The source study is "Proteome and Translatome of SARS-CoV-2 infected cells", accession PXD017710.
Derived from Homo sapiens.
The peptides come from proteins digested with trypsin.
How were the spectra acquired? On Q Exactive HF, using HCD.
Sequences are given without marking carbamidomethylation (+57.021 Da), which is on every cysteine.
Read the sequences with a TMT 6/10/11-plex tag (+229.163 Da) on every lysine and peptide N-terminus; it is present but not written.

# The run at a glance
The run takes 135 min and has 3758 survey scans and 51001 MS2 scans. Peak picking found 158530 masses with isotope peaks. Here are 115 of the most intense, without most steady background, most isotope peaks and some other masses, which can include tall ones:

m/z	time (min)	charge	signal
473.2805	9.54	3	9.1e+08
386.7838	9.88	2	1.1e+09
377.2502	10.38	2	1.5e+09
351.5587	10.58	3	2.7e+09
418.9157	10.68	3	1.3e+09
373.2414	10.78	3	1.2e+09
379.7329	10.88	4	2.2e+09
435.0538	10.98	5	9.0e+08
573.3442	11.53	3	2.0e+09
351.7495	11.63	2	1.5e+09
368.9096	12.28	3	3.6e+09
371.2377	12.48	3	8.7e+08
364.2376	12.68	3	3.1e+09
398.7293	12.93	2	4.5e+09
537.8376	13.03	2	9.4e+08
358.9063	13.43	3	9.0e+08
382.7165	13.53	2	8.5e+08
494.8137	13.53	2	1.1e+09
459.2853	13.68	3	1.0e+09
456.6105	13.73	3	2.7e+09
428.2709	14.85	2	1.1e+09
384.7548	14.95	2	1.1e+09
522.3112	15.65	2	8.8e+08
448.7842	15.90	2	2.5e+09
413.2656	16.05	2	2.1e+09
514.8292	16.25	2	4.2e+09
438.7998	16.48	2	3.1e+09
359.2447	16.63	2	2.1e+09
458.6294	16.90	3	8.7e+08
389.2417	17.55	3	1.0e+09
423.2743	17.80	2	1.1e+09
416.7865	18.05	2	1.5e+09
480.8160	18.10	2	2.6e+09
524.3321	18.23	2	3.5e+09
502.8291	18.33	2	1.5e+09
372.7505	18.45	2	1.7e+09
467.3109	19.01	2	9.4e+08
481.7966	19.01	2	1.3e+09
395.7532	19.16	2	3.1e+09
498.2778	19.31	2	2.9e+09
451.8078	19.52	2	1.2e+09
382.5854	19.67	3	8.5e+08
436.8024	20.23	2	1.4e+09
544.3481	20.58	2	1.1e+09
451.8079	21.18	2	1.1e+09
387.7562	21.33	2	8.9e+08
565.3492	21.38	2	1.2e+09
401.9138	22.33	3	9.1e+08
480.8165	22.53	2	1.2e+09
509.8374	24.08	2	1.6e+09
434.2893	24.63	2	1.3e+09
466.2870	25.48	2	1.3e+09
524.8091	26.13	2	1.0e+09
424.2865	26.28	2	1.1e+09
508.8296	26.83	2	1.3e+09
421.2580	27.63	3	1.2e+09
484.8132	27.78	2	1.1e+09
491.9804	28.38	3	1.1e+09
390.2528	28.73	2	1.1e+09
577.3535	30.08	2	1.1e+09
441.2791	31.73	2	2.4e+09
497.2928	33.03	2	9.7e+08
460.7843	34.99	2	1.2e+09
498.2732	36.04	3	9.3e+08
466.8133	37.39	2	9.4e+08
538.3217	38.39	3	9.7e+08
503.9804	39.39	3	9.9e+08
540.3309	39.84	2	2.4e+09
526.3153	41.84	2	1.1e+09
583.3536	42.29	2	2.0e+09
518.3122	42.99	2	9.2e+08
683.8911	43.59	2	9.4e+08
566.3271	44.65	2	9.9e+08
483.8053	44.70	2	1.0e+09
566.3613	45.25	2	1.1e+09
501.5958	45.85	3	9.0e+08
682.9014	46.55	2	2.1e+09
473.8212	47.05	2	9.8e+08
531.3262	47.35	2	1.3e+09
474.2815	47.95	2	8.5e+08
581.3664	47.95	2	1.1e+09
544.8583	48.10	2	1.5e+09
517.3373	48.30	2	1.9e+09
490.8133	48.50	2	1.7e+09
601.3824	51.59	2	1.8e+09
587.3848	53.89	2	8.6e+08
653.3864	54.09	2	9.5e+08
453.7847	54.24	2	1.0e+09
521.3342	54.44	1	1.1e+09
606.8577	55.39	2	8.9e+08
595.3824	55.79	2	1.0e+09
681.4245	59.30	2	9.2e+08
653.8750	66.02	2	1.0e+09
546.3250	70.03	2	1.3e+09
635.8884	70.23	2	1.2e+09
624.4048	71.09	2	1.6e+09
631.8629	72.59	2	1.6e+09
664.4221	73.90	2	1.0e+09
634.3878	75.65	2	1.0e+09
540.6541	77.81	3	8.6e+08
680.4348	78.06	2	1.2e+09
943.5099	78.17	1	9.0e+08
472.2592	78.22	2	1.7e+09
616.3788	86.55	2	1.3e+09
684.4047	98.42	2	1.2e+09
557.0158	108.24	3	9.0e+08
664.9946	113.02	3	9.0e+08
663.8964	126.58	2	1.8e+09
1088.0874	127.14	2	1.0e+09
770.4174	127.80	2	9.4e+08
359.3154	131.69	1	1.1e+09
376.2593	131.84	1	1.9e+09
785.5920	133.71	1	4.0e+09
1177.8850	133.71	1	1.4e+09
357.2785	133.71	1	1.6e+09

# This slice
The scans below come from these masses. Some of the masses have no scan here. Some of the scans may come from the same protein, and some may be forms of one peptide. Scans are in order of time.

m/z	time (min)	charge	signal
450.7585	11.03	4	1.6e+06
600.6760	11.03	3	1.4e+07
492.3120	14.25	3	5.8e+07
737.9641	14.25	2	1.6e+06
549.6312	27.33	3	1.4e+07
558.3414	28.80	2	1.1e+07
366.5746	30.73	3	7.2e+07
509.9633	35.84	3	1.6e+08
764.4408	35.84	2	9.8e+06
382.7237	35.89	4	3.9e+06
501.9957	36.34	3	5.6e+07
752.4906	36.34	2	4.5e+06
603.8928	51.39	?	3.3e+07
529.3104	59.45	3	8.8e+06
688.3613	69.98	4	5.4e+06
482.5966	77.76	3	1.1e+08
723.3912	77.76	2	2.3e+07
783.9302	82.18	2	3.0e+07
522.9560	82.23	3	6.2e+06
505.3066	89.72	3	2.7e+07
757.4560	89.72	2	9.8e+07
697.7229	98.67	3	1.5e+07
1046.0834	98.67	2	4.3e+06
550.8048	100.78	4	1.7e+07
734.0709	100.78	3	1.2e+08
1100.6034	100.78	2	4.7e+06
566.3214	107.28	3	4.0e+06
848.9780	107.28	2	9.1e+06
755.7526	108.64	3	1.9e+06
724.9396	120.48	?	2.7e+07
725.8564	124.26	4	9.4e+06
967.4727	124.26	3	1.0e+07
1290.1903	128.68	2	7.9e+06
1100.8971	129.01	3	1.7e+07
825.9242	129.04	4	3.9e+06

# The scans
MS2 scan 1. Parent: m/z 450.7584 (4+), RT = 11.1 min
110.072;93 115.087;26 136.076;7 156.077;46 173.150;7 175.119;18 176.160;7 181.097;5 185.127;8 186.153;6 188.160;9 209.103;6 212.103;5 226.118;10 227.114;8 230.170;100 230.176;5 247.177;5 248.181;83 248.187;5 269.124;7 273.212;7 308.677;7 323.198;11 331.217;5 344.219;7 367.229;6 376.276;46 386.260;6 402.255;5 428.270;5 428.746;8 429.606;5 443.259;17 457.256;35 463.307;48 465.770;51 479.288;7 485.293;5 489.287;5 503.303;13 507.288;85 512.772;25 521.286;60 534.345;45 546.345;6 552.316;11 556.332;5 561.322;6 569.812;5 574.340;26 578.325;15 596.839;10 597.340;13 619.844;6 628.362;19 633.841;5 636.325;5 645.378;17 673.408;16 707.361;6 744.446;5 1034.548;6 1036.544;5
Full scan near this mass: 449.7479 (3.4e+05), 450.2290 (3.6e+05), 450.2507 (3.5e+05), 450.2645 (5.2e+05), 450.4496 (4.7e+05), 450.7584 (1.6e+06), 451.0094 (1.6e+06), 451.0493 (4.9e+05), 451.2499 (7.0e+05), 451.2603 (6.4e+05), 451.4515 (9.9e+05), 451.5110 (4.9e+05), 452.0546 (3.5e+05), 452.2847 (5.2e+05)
Peptide: STARPNGQPQASK
Estimated probability: 99%
What each peak is: 376.276 [y1]; 463.307 [y2]; 534.345 [y3]; 578.325 [y9^2]; 489.287 [b3]; 323.198 [b4^2]; 428.746 [b6^2]; 457.256 [b7^2]; 521.286 [b8^2]; 569.812 [b9^2]; 633.841 [b10^2]; 628.362 [b4-NH3]; 512.772 [b8-NH3^2]; 269.124 [int(PNG)]; 230.170 [cleaved tag]

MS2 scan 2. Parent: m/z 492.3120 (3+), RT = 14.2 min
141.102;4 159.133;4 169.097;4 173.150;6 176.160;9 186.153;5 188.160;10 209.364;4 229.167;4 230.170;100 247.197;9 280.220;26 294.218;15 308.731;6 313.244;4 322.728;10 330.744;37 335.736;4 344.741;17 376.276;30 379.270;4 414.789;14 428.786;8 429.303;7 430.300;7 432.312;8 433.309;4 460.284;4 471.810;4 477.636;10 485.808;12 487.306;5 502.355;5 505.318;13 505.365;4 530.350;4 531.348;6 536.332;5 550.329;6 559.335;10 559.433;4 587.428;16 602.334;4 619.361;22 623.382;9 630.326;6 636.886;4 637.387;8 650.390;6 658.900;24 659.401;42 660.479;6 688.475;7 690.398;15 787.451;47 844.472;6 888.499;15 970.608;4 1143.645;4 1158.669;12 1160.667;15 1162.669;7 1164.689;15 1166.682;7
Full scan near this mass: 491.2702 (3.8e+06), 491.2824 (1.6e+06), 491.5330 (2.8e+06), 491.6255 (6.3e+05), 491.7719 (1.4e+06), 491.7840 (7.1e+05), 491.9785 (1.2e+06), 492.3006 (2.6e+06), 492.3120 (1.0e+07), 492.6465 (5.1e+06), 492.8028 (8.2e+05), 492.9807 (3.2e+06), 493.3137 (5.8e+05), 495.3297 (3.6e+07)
Peptide: KTPANEK
Estimated probability: 99%
What each peak is: 376.276 [y1]; 505.318 [y2]; 619.361 [y3]; 690.398 [y4]; 787.451 [y5]; 888.499 [y6]; 587.428 [b1]; 294.218 [b1^2]; 688.475 [b2]; 344.741 [b2^2]; 428.786 [b4^2]; 970.608 [b5]; 485.808 [b5^2]; 550.329 [b6^2]; 487.306 [y2-H2O]; 602.334 [y3-NH3]; 335.736 [b2-H2O^2]; 559.433 [a1]; 660.479 [a2]; 230.170 [cleaved tag]

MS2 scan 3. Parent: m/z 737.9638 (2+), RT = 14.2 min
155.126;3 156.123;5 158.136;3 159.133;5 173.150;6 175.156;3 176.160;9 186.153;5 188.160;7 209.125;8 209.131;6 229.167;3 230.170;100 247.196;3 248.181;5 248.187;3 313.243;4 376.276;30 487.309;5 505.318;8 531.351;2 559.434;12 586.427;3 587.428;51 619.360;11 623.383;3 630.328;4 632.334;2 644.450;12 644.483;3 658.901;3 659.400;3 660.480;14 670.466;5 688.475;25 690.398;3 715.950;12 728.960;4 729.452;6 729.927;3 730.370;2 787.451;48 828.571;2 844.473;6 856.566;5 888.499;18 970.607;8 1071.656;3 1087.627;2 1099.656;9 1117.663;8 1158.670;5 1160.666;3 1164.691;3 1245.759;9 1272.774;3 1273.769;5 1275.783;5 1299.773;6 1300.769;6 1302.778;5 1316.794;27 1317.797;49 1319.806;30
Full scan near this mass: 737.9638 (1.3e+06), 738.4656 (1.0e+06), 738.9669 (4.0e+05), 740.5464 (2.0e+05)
Same neutral mass as scan 2, at another charge and at about the same time. The peaks in common include that scan's b2, b5, y1, y2, y3, y4, y5 and y6.
Peptide: KTPANEK
Estimated probability: 99%
What each peak is: 376.276 [y1]; 505.318 [y2]; 619.360 [y3]; 690.398 [y4]; 787.451 [y5]; 888.499 [y6]; 587.428 [b1]; 688.475 [b2]; 856.566 [b4]; 970.607 [b5]; 1099.656 [b6]; 487.309 [y2-H2O]; 670.466 [b2-H2O]; 559.434 [a1]; 660.480 [a2]; 828.571 [a4]; 1071.656 [a6]; 728.960 [parent-H2O^2]; 729.452 [parent-NH3^2]; 230.170 [cleaved tag]

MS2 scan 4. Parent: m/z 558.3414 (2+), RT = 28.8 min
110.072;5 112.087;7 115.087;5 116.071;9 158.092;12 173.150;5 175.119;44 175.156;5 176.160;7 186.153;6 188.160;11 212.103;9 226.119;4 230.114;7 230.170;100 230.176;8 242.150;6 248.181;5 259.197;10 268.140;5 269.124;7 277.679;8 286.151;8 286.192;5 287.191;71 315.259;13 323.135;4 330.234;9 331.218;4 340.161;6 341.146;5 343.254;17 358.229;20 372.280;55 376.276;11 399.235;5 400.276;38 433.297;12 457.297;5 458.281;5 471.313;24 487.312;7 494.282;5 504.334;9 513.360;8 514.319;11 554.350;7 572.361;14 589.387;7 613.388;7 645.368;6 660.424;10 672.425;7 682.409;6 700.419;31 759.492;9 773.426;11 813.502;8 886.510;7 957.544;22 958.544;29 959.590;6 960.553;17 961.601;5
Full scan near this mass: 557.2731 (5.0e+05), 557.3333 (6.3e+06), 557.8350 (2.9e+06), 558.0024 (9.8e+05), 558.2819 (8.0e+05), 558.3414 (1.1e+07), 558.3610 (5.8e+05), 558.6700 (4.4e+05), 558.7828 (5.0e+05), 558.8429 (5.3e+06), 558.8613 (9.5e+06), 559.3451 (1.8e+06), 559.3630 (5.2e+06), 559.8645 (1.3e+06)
Peptide: IQTQLQR
Estimated probability: 99%
What each peak is: 175.119 [y1]; 645.368 [y5]; 773.426 [y6]; 343.254 [b1]; 471.313 [b2]; 572.361 [b3]; 700.419 [b4]; 813.502 [b5]; 158.092 [y1-NH3]; 286.151 [y2-NH3]; 399.235 [y3-NH3]; 554.350 [b3-H2O]; 682.409 [b4-H2O]; 315.259 [a1]; 672.425 [a4]; 112.087 [imm(R-NH3)]; 230.170 [cleaved tag]

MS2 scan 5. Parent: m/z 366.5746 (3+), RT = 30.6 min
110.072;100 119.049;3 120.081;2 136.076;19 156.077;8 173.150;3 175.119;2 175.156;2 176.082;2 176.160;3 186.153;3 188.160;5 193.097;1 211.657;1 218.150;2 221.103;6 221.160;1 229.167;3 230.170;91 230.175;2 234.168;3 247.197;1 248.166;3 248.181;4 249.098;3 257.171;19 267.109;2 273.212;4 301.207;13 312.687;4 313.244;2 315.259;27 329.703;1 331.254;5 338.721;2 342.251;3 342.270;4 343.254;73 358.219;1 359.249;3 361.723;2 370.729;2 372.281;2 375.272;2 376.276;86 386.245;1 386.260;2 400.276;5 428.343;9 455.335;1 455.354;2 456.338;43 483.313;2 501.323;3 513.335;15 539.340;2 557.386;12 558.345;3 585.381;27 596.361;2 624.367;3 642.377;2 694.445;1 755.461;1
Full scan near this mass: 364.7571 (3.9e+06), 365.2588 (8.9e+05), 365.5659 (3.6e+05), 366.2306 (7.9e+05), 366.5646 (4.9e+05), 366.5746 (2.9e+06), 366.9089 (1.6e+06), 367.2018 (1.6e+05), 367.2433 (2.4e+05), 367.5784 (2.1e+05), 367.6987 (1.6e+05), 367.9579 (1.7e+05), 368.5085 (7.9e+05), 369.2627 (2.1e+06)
Peptide: no reliable match

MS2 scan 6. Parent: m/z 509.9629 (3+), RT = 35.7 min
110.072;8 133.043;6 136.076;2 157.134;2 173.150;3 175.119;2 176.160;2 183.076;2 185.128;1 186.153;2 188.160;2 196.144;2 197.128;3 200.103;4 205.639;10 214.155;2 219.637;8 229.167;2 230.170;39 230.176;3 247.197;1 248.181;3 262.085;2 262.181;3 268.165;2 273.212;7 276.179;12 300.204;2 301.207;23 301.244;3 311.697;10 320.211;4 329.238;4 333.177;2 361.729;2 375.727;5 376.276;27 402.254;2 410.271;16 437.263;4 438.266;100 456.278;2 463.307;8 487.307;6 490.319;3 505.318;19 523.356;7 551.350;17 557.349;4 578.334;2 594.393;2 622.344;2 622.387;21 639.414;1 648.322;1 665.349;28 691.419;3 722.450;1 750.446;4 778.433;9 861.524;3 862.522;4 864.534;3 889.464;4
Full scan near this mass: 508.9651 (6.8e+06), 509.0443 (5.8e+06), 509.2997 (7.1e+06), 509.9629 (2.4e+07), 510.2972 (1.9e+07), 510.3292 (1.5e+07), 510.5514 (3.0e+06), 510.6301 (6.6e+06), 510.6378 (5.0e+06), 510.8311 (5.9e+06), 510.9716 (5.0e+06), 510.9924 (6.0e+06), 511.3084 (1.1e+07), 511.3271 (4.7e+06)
Peptide: AHIAQLCEK
Estimated probability: 99%
What each peak is: 376.276 [y1]; 505.318 [y2]; 665.349 [y3]; 333.177 [y3^2]; 778.433 [y4]; 301.207 [b1]; 438.266 [b2]; 219.637 [b2^2]; 551.350 [b3]; 276.179 [b3^2]; 622.387 [b4]; 311.697 [b4^2]; 750.446 [b5]; 375.727 [b5^2]; 487.307 [y2-H2O]; 648.322 [y3-NH3]; 889.464 [y5-NH3]; 273.212 [a1]; 410.271 [a2]; 523.356 [a3]; 594.393 [a4]; 722.450 [a5]; 157.134 [int(IA-CO)]; 185.128 [int(IA)]; 200.103 [int(AQ)]; 110.072 [imm(H)]; 133.043 [imm(C(cam))]; 230.170 [cleaved tag]

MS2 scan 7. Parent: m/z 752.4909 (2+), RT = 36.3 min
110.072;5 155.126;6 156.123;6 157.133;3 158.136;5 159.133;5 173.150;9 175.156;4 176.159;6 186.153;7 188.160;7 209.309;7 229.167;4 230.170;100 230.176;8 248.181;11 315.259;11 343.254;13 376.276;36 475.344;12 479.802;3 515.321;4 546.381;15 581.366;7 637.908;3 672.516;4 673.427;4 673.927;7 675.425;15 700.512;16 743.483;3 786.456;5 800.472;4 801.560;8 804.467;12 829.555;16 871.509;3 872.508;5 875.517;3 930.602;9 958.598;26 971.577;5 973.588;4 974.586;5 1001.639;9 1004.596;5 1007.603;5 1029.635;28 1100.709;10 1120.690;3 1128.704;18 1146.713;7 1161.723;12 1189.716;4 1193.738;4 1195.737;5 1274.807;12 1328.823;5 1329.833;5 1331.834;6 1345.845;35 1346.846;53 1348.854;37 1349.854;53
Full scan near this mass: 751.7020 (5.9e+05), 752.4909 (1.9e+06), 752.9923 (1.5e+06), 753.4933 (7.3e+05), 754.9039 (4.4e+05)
Peptide: IKEEAVK
Estimated probability: 99%
What each peak is: 376.276 [y1]; 475.344 [y2]; 546.381 [y3]; 675.425 [y4]; 804.467 [y5]; 1161.723 [y6]; 581.366 [y6^2]; 343.254 [b1]; 700.512 [b2]; 829.555 [b3]; 958.598 [b4]; 479.802 [b4^2]; 1029.635 [b5]; 515.321 [b5^2]; 1128.704 [b6]; 786.456 [y5-H2O]; 315.259 [a1]; 672.516 [a2]; 801.560 [a3]; 930.602 [a4]; 1001.639 [a5]; 1100.709 [a6]; 743.483 [parent-H2O^2]; 230.170 [cleaved tag]

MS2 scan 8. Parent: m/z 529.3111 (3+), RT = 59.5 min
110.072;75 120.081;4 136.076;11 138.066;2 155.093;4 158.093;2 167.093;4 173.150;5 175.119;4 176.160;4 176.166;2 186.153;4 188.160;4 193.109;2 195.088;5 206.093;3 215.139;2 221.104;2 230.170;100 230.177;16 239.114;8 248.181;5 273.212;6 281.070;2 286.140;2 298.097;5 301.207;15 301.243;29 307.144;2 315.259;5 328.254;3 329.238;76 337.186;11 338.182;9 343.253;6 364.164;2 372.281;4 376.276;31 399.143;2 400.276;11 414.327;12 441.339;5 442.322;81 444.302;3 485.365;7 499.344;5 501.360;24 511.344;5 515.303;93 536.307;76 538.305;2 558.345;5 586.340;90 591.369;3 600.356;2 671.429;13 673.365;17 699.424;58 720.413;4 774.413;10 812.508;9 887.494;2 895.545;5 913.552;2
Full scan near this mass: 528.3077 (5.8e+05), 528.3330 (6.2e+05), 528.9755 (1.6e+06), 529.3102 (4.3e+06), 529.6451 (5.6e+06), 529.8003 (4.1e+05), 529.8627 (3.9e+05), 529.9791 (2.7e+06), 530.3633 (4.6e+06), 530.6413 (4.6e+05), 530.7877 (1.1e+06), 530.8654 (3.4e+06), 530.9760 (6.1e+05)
Peptide: AVDALLTHCK
Estimated probability: 99%
What each peak is: 376.276 [y1]; 536.307 [y2]; 673.365 [y3]; 337.186 [y3^2]; 774.413 [y4]; 887.494 [y5]; 301.207 [b1]; 400.276 [b2]; 515.303 [b3]; 586.340 [b4]; 699.424 [b5]; 812.508 [b6]; 913.552 [b7]; 895.545 [b7-H2O]; 273.212 [a1]; 372.281 [a2]; 558.345 [a4]; 671.429 [a5]; 215.139 [int(LT)]; 221.104 [int(TH-H2O)]; 239.114 [int(TH)]; 286.140 [int(VDA)]; 298.097 [int(HC)]; 399.143 [int(THC)]; 110.072 [imm(H)]; 230.170 [cleaved tag]

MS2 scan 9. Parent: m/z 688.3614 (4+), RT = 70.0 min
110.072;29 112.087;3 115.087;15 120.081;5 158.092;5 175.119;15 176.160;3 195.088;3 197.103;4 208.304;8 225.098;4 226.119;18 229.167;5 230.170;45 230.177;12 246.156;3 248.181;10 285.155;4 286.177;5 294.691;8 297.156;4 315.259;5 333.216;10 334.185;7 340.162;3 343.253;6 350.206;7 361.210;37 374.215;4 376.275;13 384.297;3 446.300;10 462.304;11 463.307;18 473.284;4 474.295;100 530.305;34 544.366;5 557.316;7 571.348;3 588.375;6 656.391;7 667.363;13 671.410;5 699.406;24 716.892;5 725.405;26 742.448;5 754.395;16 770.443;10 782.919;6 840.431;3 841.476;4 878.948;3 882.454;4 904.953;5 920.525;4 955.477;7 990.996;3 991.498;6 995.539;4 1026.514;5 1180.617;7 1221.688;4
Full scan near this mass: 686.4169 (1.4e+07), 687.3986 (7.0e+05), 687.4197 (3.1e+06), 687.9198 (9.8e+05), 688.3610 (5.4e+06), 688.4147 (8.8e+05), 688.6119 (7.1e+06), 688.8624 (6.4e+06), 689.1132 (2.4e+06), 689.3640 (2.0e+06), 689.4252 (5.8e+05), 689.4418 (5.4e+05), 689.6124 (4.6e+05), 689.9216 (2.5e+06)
Peptide: MLPQAATEDDIRGQLQSHGVQAR
Estimated probability: 99%
What each peak is: 175.119 [y1]; 246.156 [y2]; 374.215 [y3]; 473.284 [y4]; 530.305 [y5]; 667.363 [y6]; 334.185 [y6^2]; 754.395 [y7]; 882.454 [y8]; 995.539 [y9]; 1180.617 [y11]; 725.405 [y13^2]; 782.919 [y14^2]; 840.431 [y15^2]; 904.953 [y16^2]; 955.477 [y17^2]; 990.996 [y18^2]; 1026.514 [y19^2]; 361.210 [b1]; 474.295 [b2]; 571.348 [b3]; 699.406 [b4]; 770.443 [b5]; 841.476 [b6]; 158.092 [y1-NH3]; 716.892 [y13-NH3^2]; 333.216 [a1]; 446.300 [a2]; 671.410 [a4]; 742.448 [a5]; 195.088 [int(HG)]; 197.103 [int(SH-CO)]; 225.098 [int(SH)]; 226.119 [int(PQ)]; 285.155 [int(GVQ)]; 297.156 [int(PQA)]; 110.072 [imm(H)]; 112.087 [imm(R-NH3)]; 230.170 [cleaved tag]; 991.498 [y18^2 M+1]

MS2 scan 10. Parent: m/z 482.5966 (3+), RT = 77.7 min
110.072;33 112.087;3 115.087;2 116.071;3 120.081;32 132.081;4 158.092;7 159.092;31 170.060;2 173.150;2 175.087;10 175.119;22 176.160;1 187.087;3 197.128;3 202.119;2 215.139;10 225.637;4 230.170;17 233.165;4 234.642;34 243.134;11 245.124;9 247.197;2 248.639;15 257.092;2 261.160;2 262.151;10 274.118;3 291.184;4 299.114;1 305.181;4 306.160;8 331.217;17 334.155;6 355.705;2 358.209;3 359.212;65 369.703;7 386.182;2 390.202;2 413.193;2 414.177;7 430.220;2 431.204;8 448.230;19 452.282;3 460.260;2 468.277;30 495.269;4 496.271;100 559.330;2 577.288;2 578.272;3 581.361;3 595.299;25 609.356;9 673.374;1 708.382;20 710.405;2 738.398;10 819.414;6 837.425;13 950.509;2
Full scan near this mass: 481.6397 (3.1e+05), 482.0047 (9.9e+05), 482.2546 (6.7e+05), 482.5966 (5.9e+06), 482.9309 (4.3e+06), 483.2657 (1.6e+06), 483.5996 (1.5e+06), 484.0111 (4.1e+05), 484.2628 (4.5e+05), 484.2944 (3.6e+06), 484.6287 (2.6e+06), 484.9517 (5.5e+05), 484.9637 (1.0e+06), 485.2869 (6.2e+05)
Peptide: EHLELFWSR
Estimated probability: 99%
What each peak is: 175.119 [y1]; 262.151 [y2]; 448.230 [y3]; 595.299 [y4]; 708.382 [y5]; 837.425 [y6]; 950.509 [y7]; 359.212 [b1]; 496.271 [b2]; 248.639 [b2^2]; 609.356 [b3]; 305.181 [b3^2]; 738.398 [b4]; 369.703 [b4^2]; 158.092 [y1-NH3]; 245.124 [y2-NH3]; 430.220 [y3-H2O]; 431.204 [y3-NH3]; 577.288 [y4-H2O]; 578.272 [y4-NH3]; 819.414 [y6-H2O]; 331.217 [a1]; 468.277 [a2]; 581.361 [a3]; 710.405 [a4]; 215.139 [int(LE-CO)]; 233.165 [int(LF-CO)]; 243.134 [int(LE)]; 261.160 [int(LF)]; 274.118 [int(WS)]; 306.160 [int(FW-CO)]; 334.155 [int(FW)]; 390.202 [int(ELF)]; 110.072 [imm(H)]; 112.087 [imm(R-NH3)]; 120.081 [imm(F)]; 159.092 [imm(W)]; 230.170 [cleaved tag]

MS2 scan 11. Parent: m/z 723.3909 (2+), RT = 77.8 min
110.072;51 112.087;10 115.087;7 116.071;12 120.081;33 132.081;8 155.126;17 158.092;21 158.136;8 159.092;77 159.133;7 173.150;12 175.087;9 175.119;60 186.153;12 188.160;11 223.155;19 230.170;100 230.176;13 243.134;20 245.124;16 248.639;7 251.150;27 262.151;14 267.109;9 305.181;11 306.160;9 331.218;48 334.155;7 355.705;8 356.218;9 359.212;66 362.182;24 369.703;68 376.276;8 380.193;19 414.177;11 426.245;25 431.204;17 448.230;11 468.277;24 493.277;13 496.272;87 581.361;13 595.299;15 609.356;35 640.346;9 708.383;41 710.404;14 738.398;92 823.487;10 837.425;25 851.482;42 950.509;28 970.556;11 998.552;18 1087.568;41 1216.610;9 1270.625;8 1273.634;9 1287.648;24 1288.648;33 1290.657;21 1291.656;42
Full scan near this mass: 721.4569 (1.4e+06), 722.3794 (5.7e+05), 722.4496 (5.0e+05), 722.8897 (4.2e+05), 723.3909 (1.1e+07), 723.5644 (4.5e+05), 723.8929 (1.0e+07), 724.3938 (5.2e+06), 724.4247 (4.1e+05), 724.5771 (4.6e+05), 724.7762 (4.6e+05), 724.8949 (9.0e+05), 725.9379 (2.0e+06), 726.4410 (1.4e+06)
Same neutral mass as scan 10, in a different charge state and at about the same time. Shared peaks include that scan's b4^2, y1, y2, y3, y4, y5, y6 and y7.
Peptide: EHLELFWSR
Estimated probability: 99%
What each peak is: 175.119 [y1]; 262.151 [y2]; 448.230 [y3]; 595.299 [y4]; 708.383 [y5]; 837.425 [y6]; 950.509 [y7]; 1087.568 [y8]; 359.212 [b1]; 496.272 [b2]; 609.356 [b3]; 738.398 [b4]; 369.703 [b4^2]; 851.482 [b5]; 426.245 [b5^2]; 998.552 [b6]; 158.092 [y1-NH3]; 245.124 [y2-NH3]; 431.204 [y3-NH3]; 331.218 [a1]; 468.277 [a2]; 581.361 [a3]; 710.404 [a4]; 823.487 [a5]; 970.556 [a6]; 223.155 [int(HL-CO)]; 243.134 [int(LE)]; 251.150 [int(HL)]; 306.160 [int(FW-CO)]; 334.155 [int(FW)]; 356.218 [int(LEL)]; 362.182 [int(HLE-H2O)]; 380.193 [int(HLE)]; 493.277 [int(HLEL)]; 110.072 [imm(H)]; 112.087 [imm(R-NH3)]; 120.081 [imm(F)]; 159.092 [imm(W)]; 230.170 [cleaved tag]

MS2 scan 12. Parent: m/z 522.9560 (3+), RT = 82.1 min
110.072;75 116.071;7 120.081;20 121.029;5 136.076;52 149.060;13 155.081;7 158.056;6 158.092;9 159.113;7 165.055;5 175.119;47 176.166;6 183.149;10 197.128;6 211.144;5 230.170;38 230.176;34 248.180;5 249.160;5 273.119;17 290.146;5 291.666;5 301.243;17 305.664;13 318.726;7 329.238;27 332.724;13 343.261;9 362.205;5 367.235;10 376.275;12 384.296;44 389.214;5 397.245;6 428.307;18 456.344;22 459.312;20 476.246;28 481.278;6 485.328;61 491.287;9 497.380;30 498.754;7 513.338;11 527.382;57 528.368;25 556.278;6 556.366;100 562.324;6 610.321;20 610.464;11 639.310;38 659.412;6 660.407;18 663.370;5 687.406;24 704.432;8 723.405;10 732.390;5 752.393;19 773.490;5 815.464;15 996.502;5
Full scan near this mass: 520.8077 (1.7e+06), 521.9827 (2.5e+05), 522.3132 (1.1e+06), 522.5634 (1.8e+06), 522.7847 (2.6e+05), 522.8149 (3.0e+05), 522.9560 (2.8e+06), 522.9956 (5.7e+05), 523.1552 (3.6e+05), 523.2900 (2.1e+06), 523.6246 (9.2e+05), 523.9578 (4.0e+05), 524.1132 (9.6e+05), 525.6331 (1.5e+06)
Peptide: VVGAMQLYSVDR
Estimated probability: 99%
What each peak is: 175.119 [y1]; 290.146 [y2]; 389.214 [y3]; 476.246 [y4]; 639.310 [y5]; 752.393 [y6]; 329.238 [b1]; 428.307 [b2]; 485.328 [b3]; 556.366 [b4]; 687.406 [b5]; 815.464 [b6]; 158.092 [y1-NH3]; 273.119 [y2-NH3]; 301.243 [a1]; 528.368 [a4]; 659.412 [a5]; 136.076 [imm(Y)]; 230.170 [cleaved tag]

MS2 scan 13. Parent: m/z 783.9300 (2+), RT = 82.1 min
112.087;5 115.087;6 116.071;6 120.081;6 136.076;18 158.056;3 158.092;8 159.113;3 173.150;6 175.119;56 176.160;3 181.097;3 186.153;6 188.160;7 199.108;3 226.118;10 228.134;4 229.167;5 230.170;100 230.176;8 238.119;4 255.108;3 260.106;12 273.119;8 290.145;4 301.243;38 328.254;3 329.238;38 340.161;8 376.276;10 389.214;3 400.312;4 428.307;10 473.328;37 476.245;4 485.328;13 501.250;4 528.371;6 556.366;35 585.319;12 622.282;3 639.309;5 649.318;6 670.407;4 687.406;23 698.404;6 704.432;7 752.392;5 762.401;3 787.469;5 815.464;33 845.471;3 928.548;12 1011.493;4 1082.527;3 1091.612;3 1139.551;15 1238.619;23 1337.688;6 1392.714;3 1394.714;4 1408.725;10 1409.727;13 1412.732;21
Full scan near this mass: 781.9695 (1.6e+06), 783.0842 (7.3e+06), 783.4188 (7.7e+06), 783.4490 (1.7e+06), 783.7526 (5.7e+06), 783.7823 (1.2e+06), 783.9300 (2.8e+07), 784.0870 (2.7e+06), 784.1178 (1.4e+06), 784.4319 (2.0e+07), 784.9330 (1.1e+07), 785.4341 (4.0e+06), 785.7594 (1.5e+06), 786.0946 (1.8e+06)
The same neutral mass as scan 12, in a different charge state and at about the same time. The peaks in common include that scan's b5, b6, y1, y2, y3, y4, y5 and y6.
Peptide: VVGAMQLYSVDR
Estimated probability: 99%
What each peak is: 175.119 [y1]; 290.145 [y2]; 389.214 [y3]; 476.245 [y4]; 639.309 [y5]; 752.392 [y6]; 1011.493 [y8]; 1082.527 [y9]; 1139.551 [y10]; 1238.619 [y11]; 329.238 [b1]; 428.307 [b2]; 485.328 [b3]; 556.366 [b4]; 687.406 [b5]; 815.464 [b6]; 928.548 [b7]; 1091.612 [b8]; 158.092 [y1-NH3]; 273.119 [y2-NH3]; 622.282 [y5-NH3]; 301.243 [a1]; 400.312 [a2]; 528.371 [a4]; 787.469 [a6]; 228.134 [int(VGA)]; 260.106 [int(MQ)]; 112.087 [imm(R-NH3)]; 136.076 [imm(Y)]; 230.170 [cleaved tag]

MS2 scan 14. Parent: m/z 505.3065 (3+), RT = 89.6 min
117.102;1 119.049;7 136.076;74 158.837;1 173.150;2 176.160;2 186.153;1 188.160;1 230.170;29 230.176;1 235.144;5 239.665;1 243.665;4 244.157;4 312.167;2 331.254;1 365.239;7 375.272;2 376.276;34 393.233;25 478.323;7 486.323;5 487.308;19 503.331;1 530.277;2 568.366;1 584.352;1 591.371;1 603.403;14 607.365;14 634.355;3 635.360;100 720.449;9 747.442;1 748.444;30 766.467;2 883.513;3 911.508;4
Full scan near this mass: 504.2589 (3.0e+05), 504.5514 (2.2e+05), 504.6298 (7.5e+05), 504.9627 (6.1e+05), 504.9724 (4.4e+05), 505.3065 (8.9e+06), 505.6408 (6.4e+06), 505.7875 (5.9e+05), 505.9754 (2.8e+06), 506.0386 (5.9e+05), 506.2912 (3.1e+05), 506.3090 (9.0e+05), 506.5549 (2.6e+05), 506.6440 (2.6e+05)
Peptide: YIEIYVQK
Estimated probability: 99%
What each peak is: 376.276 [y1]; 603.403 [y3]; 766.467 [y4]; 393.233 [b1]; 635.360 [b3]; 748.444 [b4]; 911.508 [b5]; 486.323 [y2-H2O]; 487.308 [y2-NH3]; 244.157 [y2-NH3^2]; 365.239 [a1]; 478.323 [a2]; 607.365 [a3]; 720.449 [a4]; 883.513 [a5]; 136.076 [imm(Y)]; 230.170 [cleaved tag]

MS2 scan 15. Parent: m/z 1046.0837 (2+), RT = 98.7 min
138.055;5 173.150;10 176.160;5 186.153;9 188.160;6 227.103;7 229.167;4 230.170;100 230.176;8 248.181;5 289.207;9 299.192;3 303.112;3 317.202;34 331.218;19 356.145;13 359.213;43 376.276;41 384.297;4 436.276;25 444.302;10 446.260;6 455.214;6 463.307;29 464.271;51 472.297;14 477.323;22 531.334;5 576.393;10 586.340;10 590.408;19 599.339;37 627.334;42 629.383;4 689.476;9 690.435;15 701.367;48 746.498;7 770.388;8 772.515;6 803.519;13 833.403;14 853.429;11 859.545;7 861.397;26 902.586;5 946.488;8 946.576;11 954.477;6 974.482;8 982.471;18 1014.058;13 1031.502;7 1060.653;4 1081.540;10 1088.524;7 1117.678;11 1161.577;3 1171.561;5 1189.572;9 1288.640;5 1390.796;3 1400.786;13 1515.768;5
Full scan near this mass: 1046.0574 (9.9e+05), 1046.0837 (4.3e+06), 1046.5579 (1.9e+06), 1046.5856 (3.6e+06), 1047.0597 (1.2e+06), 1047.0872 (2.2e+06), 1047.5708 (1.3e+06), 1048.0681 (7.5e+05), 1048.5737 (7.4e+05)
Peptide: EINDCIGGTVLNISK
Estimated probability: 99%
What each peak is: 376.276 [y1]; 463.307 [y2]; 576.393 [y3]; 690.435 [y4]; 803.519 [y5]; 902.586 [y6]; 1060.653 [y8]; 1117.678 [y9]; 1390.796 [y11]; 359.213 [b1]; 472.297 [b2]; 586.340 [b3]; 701.367 [b4]; 861.397 [b5]; 974.482 [b6]; 1031.502 [b7]; 1088.524 [b8]; 1189.572 [b9]; 1288.640 [b10]; 1515.768 [b12]; 1171.561 [b9-H2O]; 331.218 [a1]; 444.302 [a2]; 833.403 [a5]; 946.488 [a6]; 1161.577 [a9]; 230.170 [cleaved tag]

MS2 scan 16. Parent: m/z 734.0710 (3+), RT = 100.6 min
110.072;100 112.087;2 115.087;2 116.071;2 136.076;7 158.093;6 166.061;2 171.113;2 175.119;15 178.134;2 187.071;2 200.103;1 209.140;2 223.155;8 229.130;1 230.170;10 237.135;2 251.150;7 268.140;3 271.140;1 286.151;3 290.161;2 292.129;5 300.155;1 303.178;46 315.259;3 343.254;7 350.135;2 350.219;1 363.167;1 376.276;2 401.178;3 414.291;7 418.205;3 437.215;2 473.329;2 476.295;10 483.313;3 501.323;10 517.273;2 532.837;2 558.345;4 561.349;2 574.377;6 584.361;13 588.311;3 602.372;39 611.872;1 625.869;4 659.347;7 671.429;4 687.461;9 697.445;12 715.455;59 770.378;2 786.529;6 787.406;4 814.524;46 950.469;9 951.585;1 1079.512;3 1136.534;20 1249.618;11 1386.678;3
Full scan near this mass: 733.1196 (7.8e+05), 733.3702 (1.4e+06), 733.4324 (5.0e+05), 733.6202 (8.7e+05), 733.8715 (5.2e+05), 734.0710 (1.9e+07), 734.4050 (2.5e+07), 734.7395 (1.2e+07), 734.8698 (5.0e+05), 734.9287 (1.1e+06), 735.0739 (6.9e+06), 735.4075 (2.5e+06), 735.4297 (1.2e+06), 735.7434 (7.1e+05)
Peptide: LASTLVHLGEYQAAVDGAR
Estimated probability: 99%
What each peak is: 175.119 [y1]; 303.178 [y3]; 418.205 [y4]; 517.273 [y5]; 588.311 [y6]; 659.347 [y7]; 787.406 [y8]; 950.469 [y9]; 1079.512 [y10]; 1136.534 [y11]; 1249.618 [y12]; 1386.678 [y13]; 343.254 [b1]; 414.291 [b2]; 501.323 [b3]; 602.372 [b4]; 715.455 [b5]; 814.524 [b6]; 951.585 [b7]; 476.295 [b7^2]; 532.837 [b8^2]; 561.349 [b9^2]; 625.869 [b10^2]; 158.093 [y1-NH3]; 229.130 [y2-NH3]; 286.151 [y3-NH3]; 401.178 [y4-NH3]; 770.378 [y8-NH3]; 483.313 [b3-H2O]; 584.361 [b4-H2O]; 697.445 [b5-H2O]; 315.259 [a1]; 473.329 [a3]; 574.377 [a4]; 687.461 [a5]; 786.529 [a6]; 171.113 [int(LG)]; 187.071 [int(GE)]; 200.103 [int(QA)]; 209.140 [int(VH-CO)]; 223.155 [int(HL-CO)]; 237.135 [int(VH)]; 251.150 [int(HL)]; 271.140 [int(QAA)]; 292.129 [int(YQ)]; 300.155 [int(LGE)]; 350.135 [int(GEY)]; 350.219 [int(LVH)]; 363.167 [int(YQA)]; 437.215 [int(HLGE)]; 110.072 [imm(H)]; 112.087 [imm(R-NH3)]; 136.076 [imm(Y)]; 230.170 [cleaved tag]

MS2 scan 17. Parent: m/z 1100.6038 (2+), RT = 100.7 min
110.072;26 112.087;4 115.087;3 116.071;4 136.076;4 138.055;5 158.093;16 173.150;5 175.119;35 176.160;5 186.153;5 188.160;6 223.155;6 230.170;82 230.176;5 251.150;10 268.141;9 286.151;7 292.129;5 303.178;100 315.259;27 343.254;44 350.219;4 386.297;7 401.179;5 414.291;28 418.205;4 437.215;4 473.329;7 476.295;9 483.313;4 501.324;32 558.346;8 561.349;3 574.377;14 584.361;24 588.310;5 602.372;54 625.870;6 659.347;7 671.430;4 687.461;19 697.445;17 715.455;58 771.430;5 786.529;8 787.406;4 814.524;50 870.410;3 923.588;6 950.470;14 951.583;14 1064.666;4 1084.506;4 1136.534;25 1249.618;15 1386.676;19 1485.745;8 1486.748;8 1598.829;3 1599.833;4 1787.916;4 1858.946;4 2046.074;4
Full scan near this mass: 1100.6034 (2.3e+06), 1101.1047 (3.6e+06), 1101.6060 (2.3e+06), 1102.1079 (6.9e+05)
Same neutral mass as scan 16, at another charge and at about the same time. Recurring here: scan 16's y4, y6, y7, y8, y9, y11, y12 and y13.
Peptide: LASTLVHLGEYQAAVDGAR
Estimated probability: 99%
What each peak is: 175.119 [y1]; 303.178 [y3]; 418.205 [y4]; 588.310 [y6]; 659.347 [y7]; 787.406 [y8]; 950.470 [y9]; 1136.534 [y11]; 1249.618 [y12]; 1386.676 [y13]; 1485.745 [y14]; 1598.829 [y15]; 343.254 [b1]; 414.291 [b2]; 501.324 [b3]; 602.372 [b4]; 715.455 [b5]; 814.524 [b6]; 951.583 [b7]; 1064.666 [b8]; 561.349 [b9^2]; 625.870 [b10^2]; 771.430 [b12^2]; 158.093 [y1-NH3]; 286.151 [y3-NH3]; 401.179 [y4-NH3]; 483.313 [b3-H2O]; 584.361 [b4-H2O]; 697.445 [b5-H2O]; 315.259 [a1]; 386.297 [a2]; 473.329 [a3]; 574.377 [a4]; 687.461 [a5]; 786.529 [a6]; 923.588 [a7]; 223.155 [int(HL-CO)]; 251.150 [int(HL)]; 292.129 [int(YQ)]; 350.219 [int(LVH)]; 437.215 [int(HLGE)]; 110.072 [imm(H)]; 112.087 [imm(R-NH3)]; 136.076 [imm(Y)]; 230.170 [cleaved tag]; 1486.748 [y14 M+1]; 1599.833 [y15 M+1]

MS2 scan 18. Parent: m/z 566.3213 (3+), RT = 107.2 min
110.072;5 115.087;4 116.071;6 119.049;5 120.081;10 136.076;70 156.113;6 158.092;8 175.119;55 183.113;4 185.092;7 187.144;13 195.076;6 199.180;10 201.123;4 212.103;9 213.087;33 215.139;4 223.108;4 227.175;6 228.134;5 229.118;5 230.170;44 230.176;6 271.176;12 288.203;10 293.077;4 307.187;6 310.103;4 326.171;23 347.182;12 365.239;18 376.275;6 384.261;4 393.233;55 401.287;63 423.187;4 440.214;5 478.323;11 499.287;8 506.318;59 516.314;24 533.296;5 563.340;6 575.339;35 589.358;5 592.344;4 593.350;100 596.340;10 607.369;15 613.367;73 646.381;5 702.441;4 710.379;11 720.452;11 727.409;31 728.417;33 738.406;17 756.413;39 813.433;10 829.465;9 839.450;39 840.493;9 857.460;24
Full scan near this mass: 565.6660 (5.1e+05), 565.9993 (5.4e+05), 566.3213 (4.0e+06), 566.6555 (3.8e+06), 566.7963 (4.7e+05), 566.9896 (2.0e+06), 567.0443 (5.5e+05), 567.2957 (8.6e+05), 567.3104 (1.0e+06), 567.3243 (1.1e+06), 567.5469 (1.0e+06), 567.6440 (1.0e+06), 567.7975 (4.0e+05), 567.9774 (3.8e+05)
Peptide: YLSYTLNPDLIR
Estimated probability: 99%
What each peak is: 175.119 [y1]; 288.203 [y2]; 401.287 [y3]; 516.314 [y4]; 613.367 [y5]; 307.187 [y5^2]; 727.409 [y6]; 840.493 [y7]; 393.233 [b1]; 506.318 [b2]; 593.350 [b3]; 756.413 [b4]; 857.460 [b5]; 158.092 [y1-NH3]; 271.176 [y2-NH3]; 384.261 [y3-NH3]; 499.287 [y4-NH3]; 596.340 [y5-NH3]; 710.379 [y6-NH3]; 575.339 [b3-H2O]; 738.406 [b4-H2O]; 839.450 [b5-H2O]; 365.239 [a1]; 478.323 [a2]; 728.417 [a4]; 829.465 [a5]; 183.113 [int(LS-H2O)]; 185.092 [int(PD-CO)]; 187.144 [int(TL-CO)]; 199.180 [int(LI-CO)]; 201.123 [int(LS)]; 212.103 [int(NP)]; 213.087 [int(PD)]; 215.139 [int(TL)]; 227.175 [int(LI)]; 228.134 [int(LN)]; 229.118 [int(DL)]; 326.171 [int(PDL)]; 440.214 [int(LNPD)]; 136.076 [imm(Y)]; 230.170 [cleaved tag]

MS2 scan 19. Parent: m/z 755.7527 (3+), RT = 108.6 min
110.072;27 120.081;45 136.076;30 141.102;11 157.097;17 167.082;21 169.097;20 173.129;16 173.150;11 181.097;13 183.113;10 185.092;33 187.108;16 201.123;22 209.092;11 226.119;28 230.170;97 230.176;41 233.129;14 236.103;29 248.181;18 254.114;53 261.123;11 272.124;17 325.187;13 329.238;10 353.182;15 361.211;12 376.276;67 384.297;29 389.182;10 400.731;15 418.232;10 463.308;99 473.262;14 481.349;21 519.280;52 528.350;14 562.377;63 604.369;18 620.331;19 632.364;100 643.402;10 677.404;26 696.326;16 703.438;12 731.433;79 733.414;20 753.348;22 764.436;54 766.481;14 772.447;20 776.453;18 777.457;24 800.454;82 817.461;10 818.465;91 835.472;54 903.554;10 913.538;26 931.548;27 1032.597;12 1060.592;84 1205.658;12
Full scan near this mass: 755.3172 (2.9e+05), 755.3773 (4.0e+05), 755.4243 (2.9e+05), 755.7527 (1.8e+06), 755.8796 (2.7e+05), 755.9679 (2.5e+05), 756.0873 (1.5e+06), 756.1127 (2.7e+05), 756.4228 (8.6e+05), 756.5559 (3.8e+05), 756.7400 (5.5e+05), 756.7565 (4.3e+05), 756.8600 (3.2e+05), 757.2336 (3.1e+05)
Peptide: MGTLVSLEPSSVASDVSK
Estimated probability: 99%
What each peak is: 376.276 [y1]; 463.308 [y2]; 562.377 [y3]; 677.404 [y4]; 764.436 [y5]; 835.472 [y6]; 1205.658 [y10]; 361.211 [b1]; 418.232 [b2]; 519.280 [b3]; 632.364 [b4]; 731.433 [b5]; 818.465 [b6]; 931.548 [b7]; 1060.592 [b8]; 800.454 [b6-H2O]; 913.538 [b7-H2O]; 604.369 [a4]; 703.438 [a5]; 903.554 [a7]; 1032.597 [a8]; 157.097 [int(PS-CO)]; 167.082 [int(PS-H2O)]; 169.097 [int(VS-H2O)]; 173.129 [int(SL-CO)]; 183.113 [int(SL-H2O)]; 185.092 [int(PS)]; 187.108 [int(VS)]; 201.123 [int(SL)]; 254.114 [int(PSS-H2O)]; 272.124 [int(PSS)]; 230.170 [cleaved tag]

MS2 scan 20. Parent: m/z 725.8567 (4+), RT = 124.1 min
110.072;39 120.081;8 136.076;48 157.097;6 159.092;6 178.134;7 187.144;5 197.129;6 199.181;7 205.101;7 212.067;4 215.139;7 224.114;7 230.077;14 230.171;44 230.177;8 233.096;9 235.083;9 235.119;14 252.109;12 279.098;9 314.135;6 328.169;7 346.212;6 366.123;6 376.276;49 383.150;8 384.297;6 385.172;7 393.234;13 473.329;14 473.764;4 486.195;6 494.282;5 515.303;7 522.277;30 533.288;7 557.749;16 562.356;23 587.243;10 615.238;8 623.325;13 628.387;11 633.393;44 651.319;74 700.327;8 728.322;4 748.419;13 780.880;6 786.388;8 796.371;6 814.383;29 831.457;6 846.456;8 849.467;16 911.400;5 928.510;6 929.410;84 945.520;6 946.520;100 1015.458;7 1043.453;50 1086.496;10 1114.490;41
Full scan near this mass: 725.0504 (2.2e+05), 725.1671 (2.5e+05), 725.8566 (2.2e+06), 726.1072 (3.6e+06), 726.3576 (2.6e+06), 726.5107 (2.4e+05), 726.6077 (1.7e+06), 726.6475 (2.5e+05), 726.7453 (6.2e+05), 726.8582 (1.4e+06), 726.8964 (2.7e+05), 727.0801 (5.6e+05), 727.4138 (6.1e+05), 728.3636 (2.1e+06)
Peptide: YEEYDNAIITMMNHPTDAWK
Estimated probability: 99%
What each peak is: 376.276 [y1]; 562.356 [y2]; 633.393 [y3]; 748.419 [y4]; 849.467 [y5]; 946.520 [y6]; 473.764 [y6^2]; 780.880 [y11^2]; 393.234 [b1]; 522.277 [b2]; 651.319 [b3]; 814.383 [b4]; 929.410 [b5]; 1043.453 [b6]; 1114.490 [b7]; 831.457 [y5-H2O]; 928.510 [y6-H2O]; 533.288 [y7-H2O^2]; 796.371 [b4-H2O]; 911.400 [b5-H2O]; 494.282 [a2]; 623.325 [a3]; 786.388 [a4]; 1015.458 [a6]; 1086.496 [a7]; 187.144 [int(IT-CO)]; 197.129 [int(IT-H2O)]; 205.101 [int(TM-CO)]; 215.139 [int(IT)]; 224.114 [int(NH-CO)]; 230.077 [int(DN)]; 233.096 [int(TM)]; 235.119 [int(HP)]; 252.109 [int(NH)]; 279.098 [int(YD)]; 314.135 [int(PTD)]; 383.150 [int(MNH)]; 385.172 [int(PTDA)]; 110.072 [imm(H)]; 136.076 [imm(Y)]; 159.092 [imm(W)]; 230.171 [cleaved tag]

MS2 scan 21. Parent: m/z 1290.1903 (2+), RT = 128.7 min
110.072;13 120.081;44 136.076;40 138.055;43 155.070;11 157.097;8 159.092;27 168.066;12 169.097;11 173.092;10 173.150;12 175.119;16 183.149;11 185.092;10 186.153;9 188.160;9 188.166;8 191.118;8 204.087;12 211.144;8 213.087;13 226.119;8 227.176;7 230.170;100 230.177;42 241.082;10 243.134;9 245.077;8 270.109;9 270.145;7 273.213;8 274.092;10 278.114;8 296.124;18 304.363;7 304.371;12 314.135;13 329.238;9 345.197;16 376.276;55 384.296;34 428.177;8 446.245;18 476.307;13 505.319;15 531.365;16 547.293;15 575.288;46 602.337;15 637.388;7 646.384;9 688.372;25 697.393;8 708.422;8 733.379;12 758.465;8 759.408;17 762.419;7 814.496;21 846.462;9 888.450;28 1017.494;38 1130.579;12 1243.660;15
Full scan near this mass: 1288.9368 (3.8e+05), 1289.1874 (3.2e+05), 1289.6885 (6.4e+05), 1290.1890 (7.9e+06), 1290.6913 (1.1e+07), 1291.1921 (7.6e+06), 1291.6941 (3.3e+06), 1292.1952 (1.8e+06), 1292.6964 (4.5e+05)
Peptide: DTELAEELLQWFLQEEK
Estimated probability: 99%
What each peak is: 376.276 [y1]; 505.319 [y2]; 762.419 [y4]; 846.462 [y11^2]; 345.197 [b1]; 446.245 [b2]; 575.288 [b3]; 688.372 [b4]; 759.408 [b5]; 888.450 [b6]; 1017.494 [b7]; 1130.579 [b8]; 1243.660 [b9]; 547.293 [a3]; 120.081 [imm(F)]; 159.092 [imm(W)]; 230.170 [cleaved tag]

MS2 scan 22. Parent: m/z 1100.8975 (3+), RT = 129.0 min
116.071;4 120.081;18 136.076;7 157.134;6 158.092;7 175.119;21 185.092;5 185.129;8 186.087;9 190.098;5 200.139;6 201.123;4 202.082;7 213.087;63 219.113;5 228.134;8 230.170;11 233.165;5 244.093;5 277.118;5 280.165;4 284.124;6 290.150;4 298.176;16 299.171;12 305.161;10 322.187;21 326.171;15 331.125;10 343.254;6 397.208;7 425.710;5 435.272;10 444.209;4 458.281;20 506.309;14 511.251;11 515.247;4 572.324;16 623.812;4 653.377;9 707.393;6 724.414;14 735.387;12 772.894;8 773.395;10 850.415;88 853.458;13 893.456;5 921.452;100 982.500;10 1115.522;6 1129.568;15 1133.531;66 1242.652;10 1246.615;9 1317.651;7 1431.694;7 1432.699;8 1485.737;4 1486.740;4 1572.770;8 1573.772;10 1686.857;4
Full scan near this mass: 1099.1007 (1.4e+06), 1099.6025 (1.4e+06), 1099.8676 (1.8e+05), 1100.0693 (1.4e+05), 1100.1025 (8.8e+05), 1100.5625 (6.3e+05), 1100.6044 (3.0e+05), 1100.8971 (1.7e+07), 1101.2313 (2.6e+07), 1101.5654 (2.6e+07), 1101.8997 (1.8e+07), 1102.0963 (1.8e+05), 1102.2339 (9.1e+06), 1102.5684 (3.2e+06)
Peptide: LDNYDAPDIANIAISNELFEEAFAIFR
Estimated probability: 99%
What each peak is: 175.119 [y1]; 322.187 [y2]; 435.272 [y3]; 506.309 [y4]; 653.377 [y5]; 724.414 [y6]; 853.458 [y7]; 982.500 [y8]; 1129.568 [y9]; 1242.652 [y10]; 1485.737 [y12]; 1572.770 [y13]; 343.254 [b1]; 458.281 [b2]; 572.324 [b3]; 735.387 [b4]; 850.415 [b5]; 921.452 [b6]; 1133.531 [b8]; 1246.615 [b9]; 1317.651 [b10]; 1431.694 [b11]; 158.092 [y1-NH3]; 305.161 [y2-NH3]; 707.393 [y6-NH3]; 1115.522 [b8-H2O]; 893.456 [a6]; 157.134 [int(IA-CO)]; 185.092 [int(PD-CO)]; 185.129 [int(IA)]; 186.087 [int(AN)]; 200.139 [int(NI-CO)]; 201.123 [int(IS)]; 202.082 [int(SN)]; 213.087 [int(PD)]; 219.113 [int(AF)]; 228.134 [int(NI)]; 244.093 [int(NE)]; 277.118 [int(FE)]; 284.124 [int(DAP)]; 290.150 [int(AFA)]; 299.171 [int(IAN)]; 326.171 [int(PDI)]; 331.125 [int(SNE)]; 397.208 [int(APDI)]; 444.209 [int(ISNE)]; 511.251 [int(PDIAN)]; 120.081 [imm(F)]; 136.076 [imm(Y)]; 230.170 [cleaved tag]; 1432.699 [b11 M+1]; 1486.740 [y12 M+1]; 1573.772 [y13 M+1]

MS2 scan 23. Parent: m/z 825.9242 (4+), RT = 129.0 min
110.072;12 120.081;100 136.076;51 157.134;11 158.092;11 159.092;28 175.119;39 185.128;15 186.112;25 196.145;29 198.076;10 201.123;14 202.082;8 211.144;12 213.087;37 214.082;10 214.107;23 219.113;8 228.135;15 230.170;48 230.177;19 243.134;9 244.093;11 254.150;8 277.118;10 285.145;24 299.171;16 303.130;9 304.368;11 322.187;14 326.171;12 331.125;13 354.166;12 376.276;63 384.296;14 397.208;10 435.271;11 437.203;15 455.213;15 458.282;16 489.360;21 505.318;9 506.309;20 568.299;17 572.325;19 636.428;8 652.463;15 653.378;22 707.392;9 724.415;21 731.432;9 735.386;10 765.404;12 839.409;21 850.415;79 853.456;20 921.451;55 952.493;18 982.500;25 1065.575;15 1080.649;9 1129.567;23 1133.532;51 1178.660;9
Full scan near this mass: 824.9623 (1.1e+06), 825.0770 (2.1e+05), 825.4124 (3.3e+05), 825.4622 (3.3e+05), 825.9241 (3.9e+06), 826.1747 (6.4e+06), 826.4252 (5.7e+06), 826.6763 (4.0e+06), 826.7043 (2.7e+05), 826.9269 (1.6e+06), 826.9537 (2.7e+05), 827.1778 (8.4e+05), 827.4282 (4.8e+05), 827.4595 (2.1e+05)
The same neutral mass as scan 22, in a different charge state and at about the same time. The peaks in common include that scan's y2, y3, y4, y5, y6, y7, y8 and y9.
Peptide: LDNYDAPDIANIAISNELFEEAFAIFR
Estimated probability: 99%
What each peak is: 175.119 [y1]; 322.187 [y2]; 435.271 [y3]; 506.309 [y4]; 653.378 [y5]; 724.415 [y6]; 853.456 [y7]; 982.500 [y8]; 1129.567 [y9]; 458.282 [b2]; 572.325 [b3]; 735.386 [b4]; 850.415 [b5]; 921.451 [b6]; 1133.532 [b8]; 158.092 [y1-NH3]; 707.392 [y6-NH3]; 157.134 [int(IA-CO)]; 185.128 [int(IA)]; 201.123 [int(IS)]; 202.082 [int(SN)]; 213.087 [int(PD)]; 219.113 [int(AF)]; 228.135 [int(NI)]; 243.134 [int(EL)]; 244.093 [int(NE)]; 277.118 [int(FE)]; 299.171 [int(IAN)]; 326.171 [int(PDI)]; 331.125 [int(SNE)]; 397.208 [int(APDI)]; 120.081 [imm(F)]; 136.076 [imm(Y)]; 230.170 [cleaved tag]

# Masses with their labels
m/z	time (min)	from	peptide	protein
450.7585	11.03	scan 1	STARPNGQPQASK	RAB5B
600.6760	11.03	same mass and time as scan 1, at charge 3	STARPNGQPQASK	RAB5B
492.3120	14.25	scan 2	KTPANEK	RSL1D1
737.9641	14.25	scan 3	KTPANEK	RSL1D1
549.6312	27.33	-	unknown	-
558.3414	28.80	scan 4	IQTQLQR	ANPEP
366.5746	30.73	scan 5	unknown	-
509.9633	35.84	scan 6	AHIAQLCEK	CLTC (or a close relative)
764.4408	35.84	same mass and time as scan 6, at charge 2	AHIAQLCEK	CLTC (or a close relative)
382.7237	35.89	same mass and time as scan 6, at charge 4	AHIAQLCEK	CLTC (or a close relative)
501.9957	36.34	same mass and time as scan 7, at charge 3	IKEEAVK	RSL1D1
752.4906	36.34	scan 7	IKEEAVK	RSL1D1
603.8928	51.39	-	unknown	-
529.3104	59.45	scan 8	AVDALLTHCK	RSL1D1
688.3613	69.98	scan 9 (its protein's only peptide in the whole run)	MLPQAATEDDIRGQLQSHGVQAR	RBM10 (rests on one peptide)
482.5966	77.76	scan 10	EHLELFWSR	CLTC (or a close relative)
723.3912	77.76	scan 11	EHLELFWSR	CLTC (or a close relative)
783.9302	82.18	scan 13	VVGAMQLYSVDR	CLTC (or a close relative)
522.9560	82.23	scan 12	VVGAMQLYSVDR	CLTC (or a close relative)
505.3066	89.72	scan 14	YIEIYVQK	CLTC (or a close relative)
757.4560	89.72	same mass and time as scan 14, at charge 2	YIEIYVQK	CLTC (or a close relative)
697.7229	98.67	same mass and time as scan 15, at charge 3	EINDCIGGTVLNISK	RSL1D1
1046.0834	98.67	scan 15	EINDCIGGTVLNISK	RSL1D1
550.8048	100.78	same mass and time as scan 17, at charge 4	LASTLVHLGEYQAAVDGAR	CLTC
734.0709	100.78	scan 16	LASTLVHLGEYQAAVDGAR	CLTC
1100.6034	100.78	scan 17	LASTLVHLGEYQAAVDGAR	CLTC
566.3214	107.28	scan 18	YLSYTLNPDLIR	ANPEP
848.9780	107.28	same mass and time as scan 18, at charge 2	YLSYTLNPDLIR	ANPEP
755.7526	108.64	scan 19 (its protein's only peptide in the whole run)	MGTLVSLEPSSVASDVSK	PSMG3 (rests on one peptide)
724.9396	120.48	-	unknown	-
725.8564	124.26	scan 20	YEEYDNAIITMMNHPTDAWK	CLTC
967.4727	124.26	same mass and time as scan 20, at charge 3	YEEYDNAIITMMNHPTDAWK	CLTC
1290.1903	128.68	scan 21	DTELAEELLQWFLQEEK	CLTC
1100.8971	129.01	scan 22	LDNYDAPDIANIAISNELFEEAFAIFR	CLTC
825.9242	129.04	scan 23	LDNYDAPDIANIAISNELFEEAFAIFR	CLTC

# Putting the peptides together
- Scans 2, 3, 7, 8 and 15: 4 peptides of Ribosomal L1 domain-containing protein 1 (RSL1D1, O76021). These scans cover residues 39-48, 193-207, 374-380 and 434-440 of its 490 residues.
- Scans 4 and 18: 2 peptides of Aminopeptidase N (ANPEP, P15144). These scans cover residues 642-648 and 844-855 of its 967 residues.
- Scans 6, 10, 11, 12, 13, 14, 16, 17, 20, 21, 22 and 23: 8 peptides of Clathrin heavy chain 1 (CLTC, Q00610). These scans cover residues 177-188, 611-619, 799-806, 1047-1073, 1227-1245, 1334-1342, 1368-1387 and 1546-1562 of its 1675 residues. 4 of the peptides could also come from a close relative.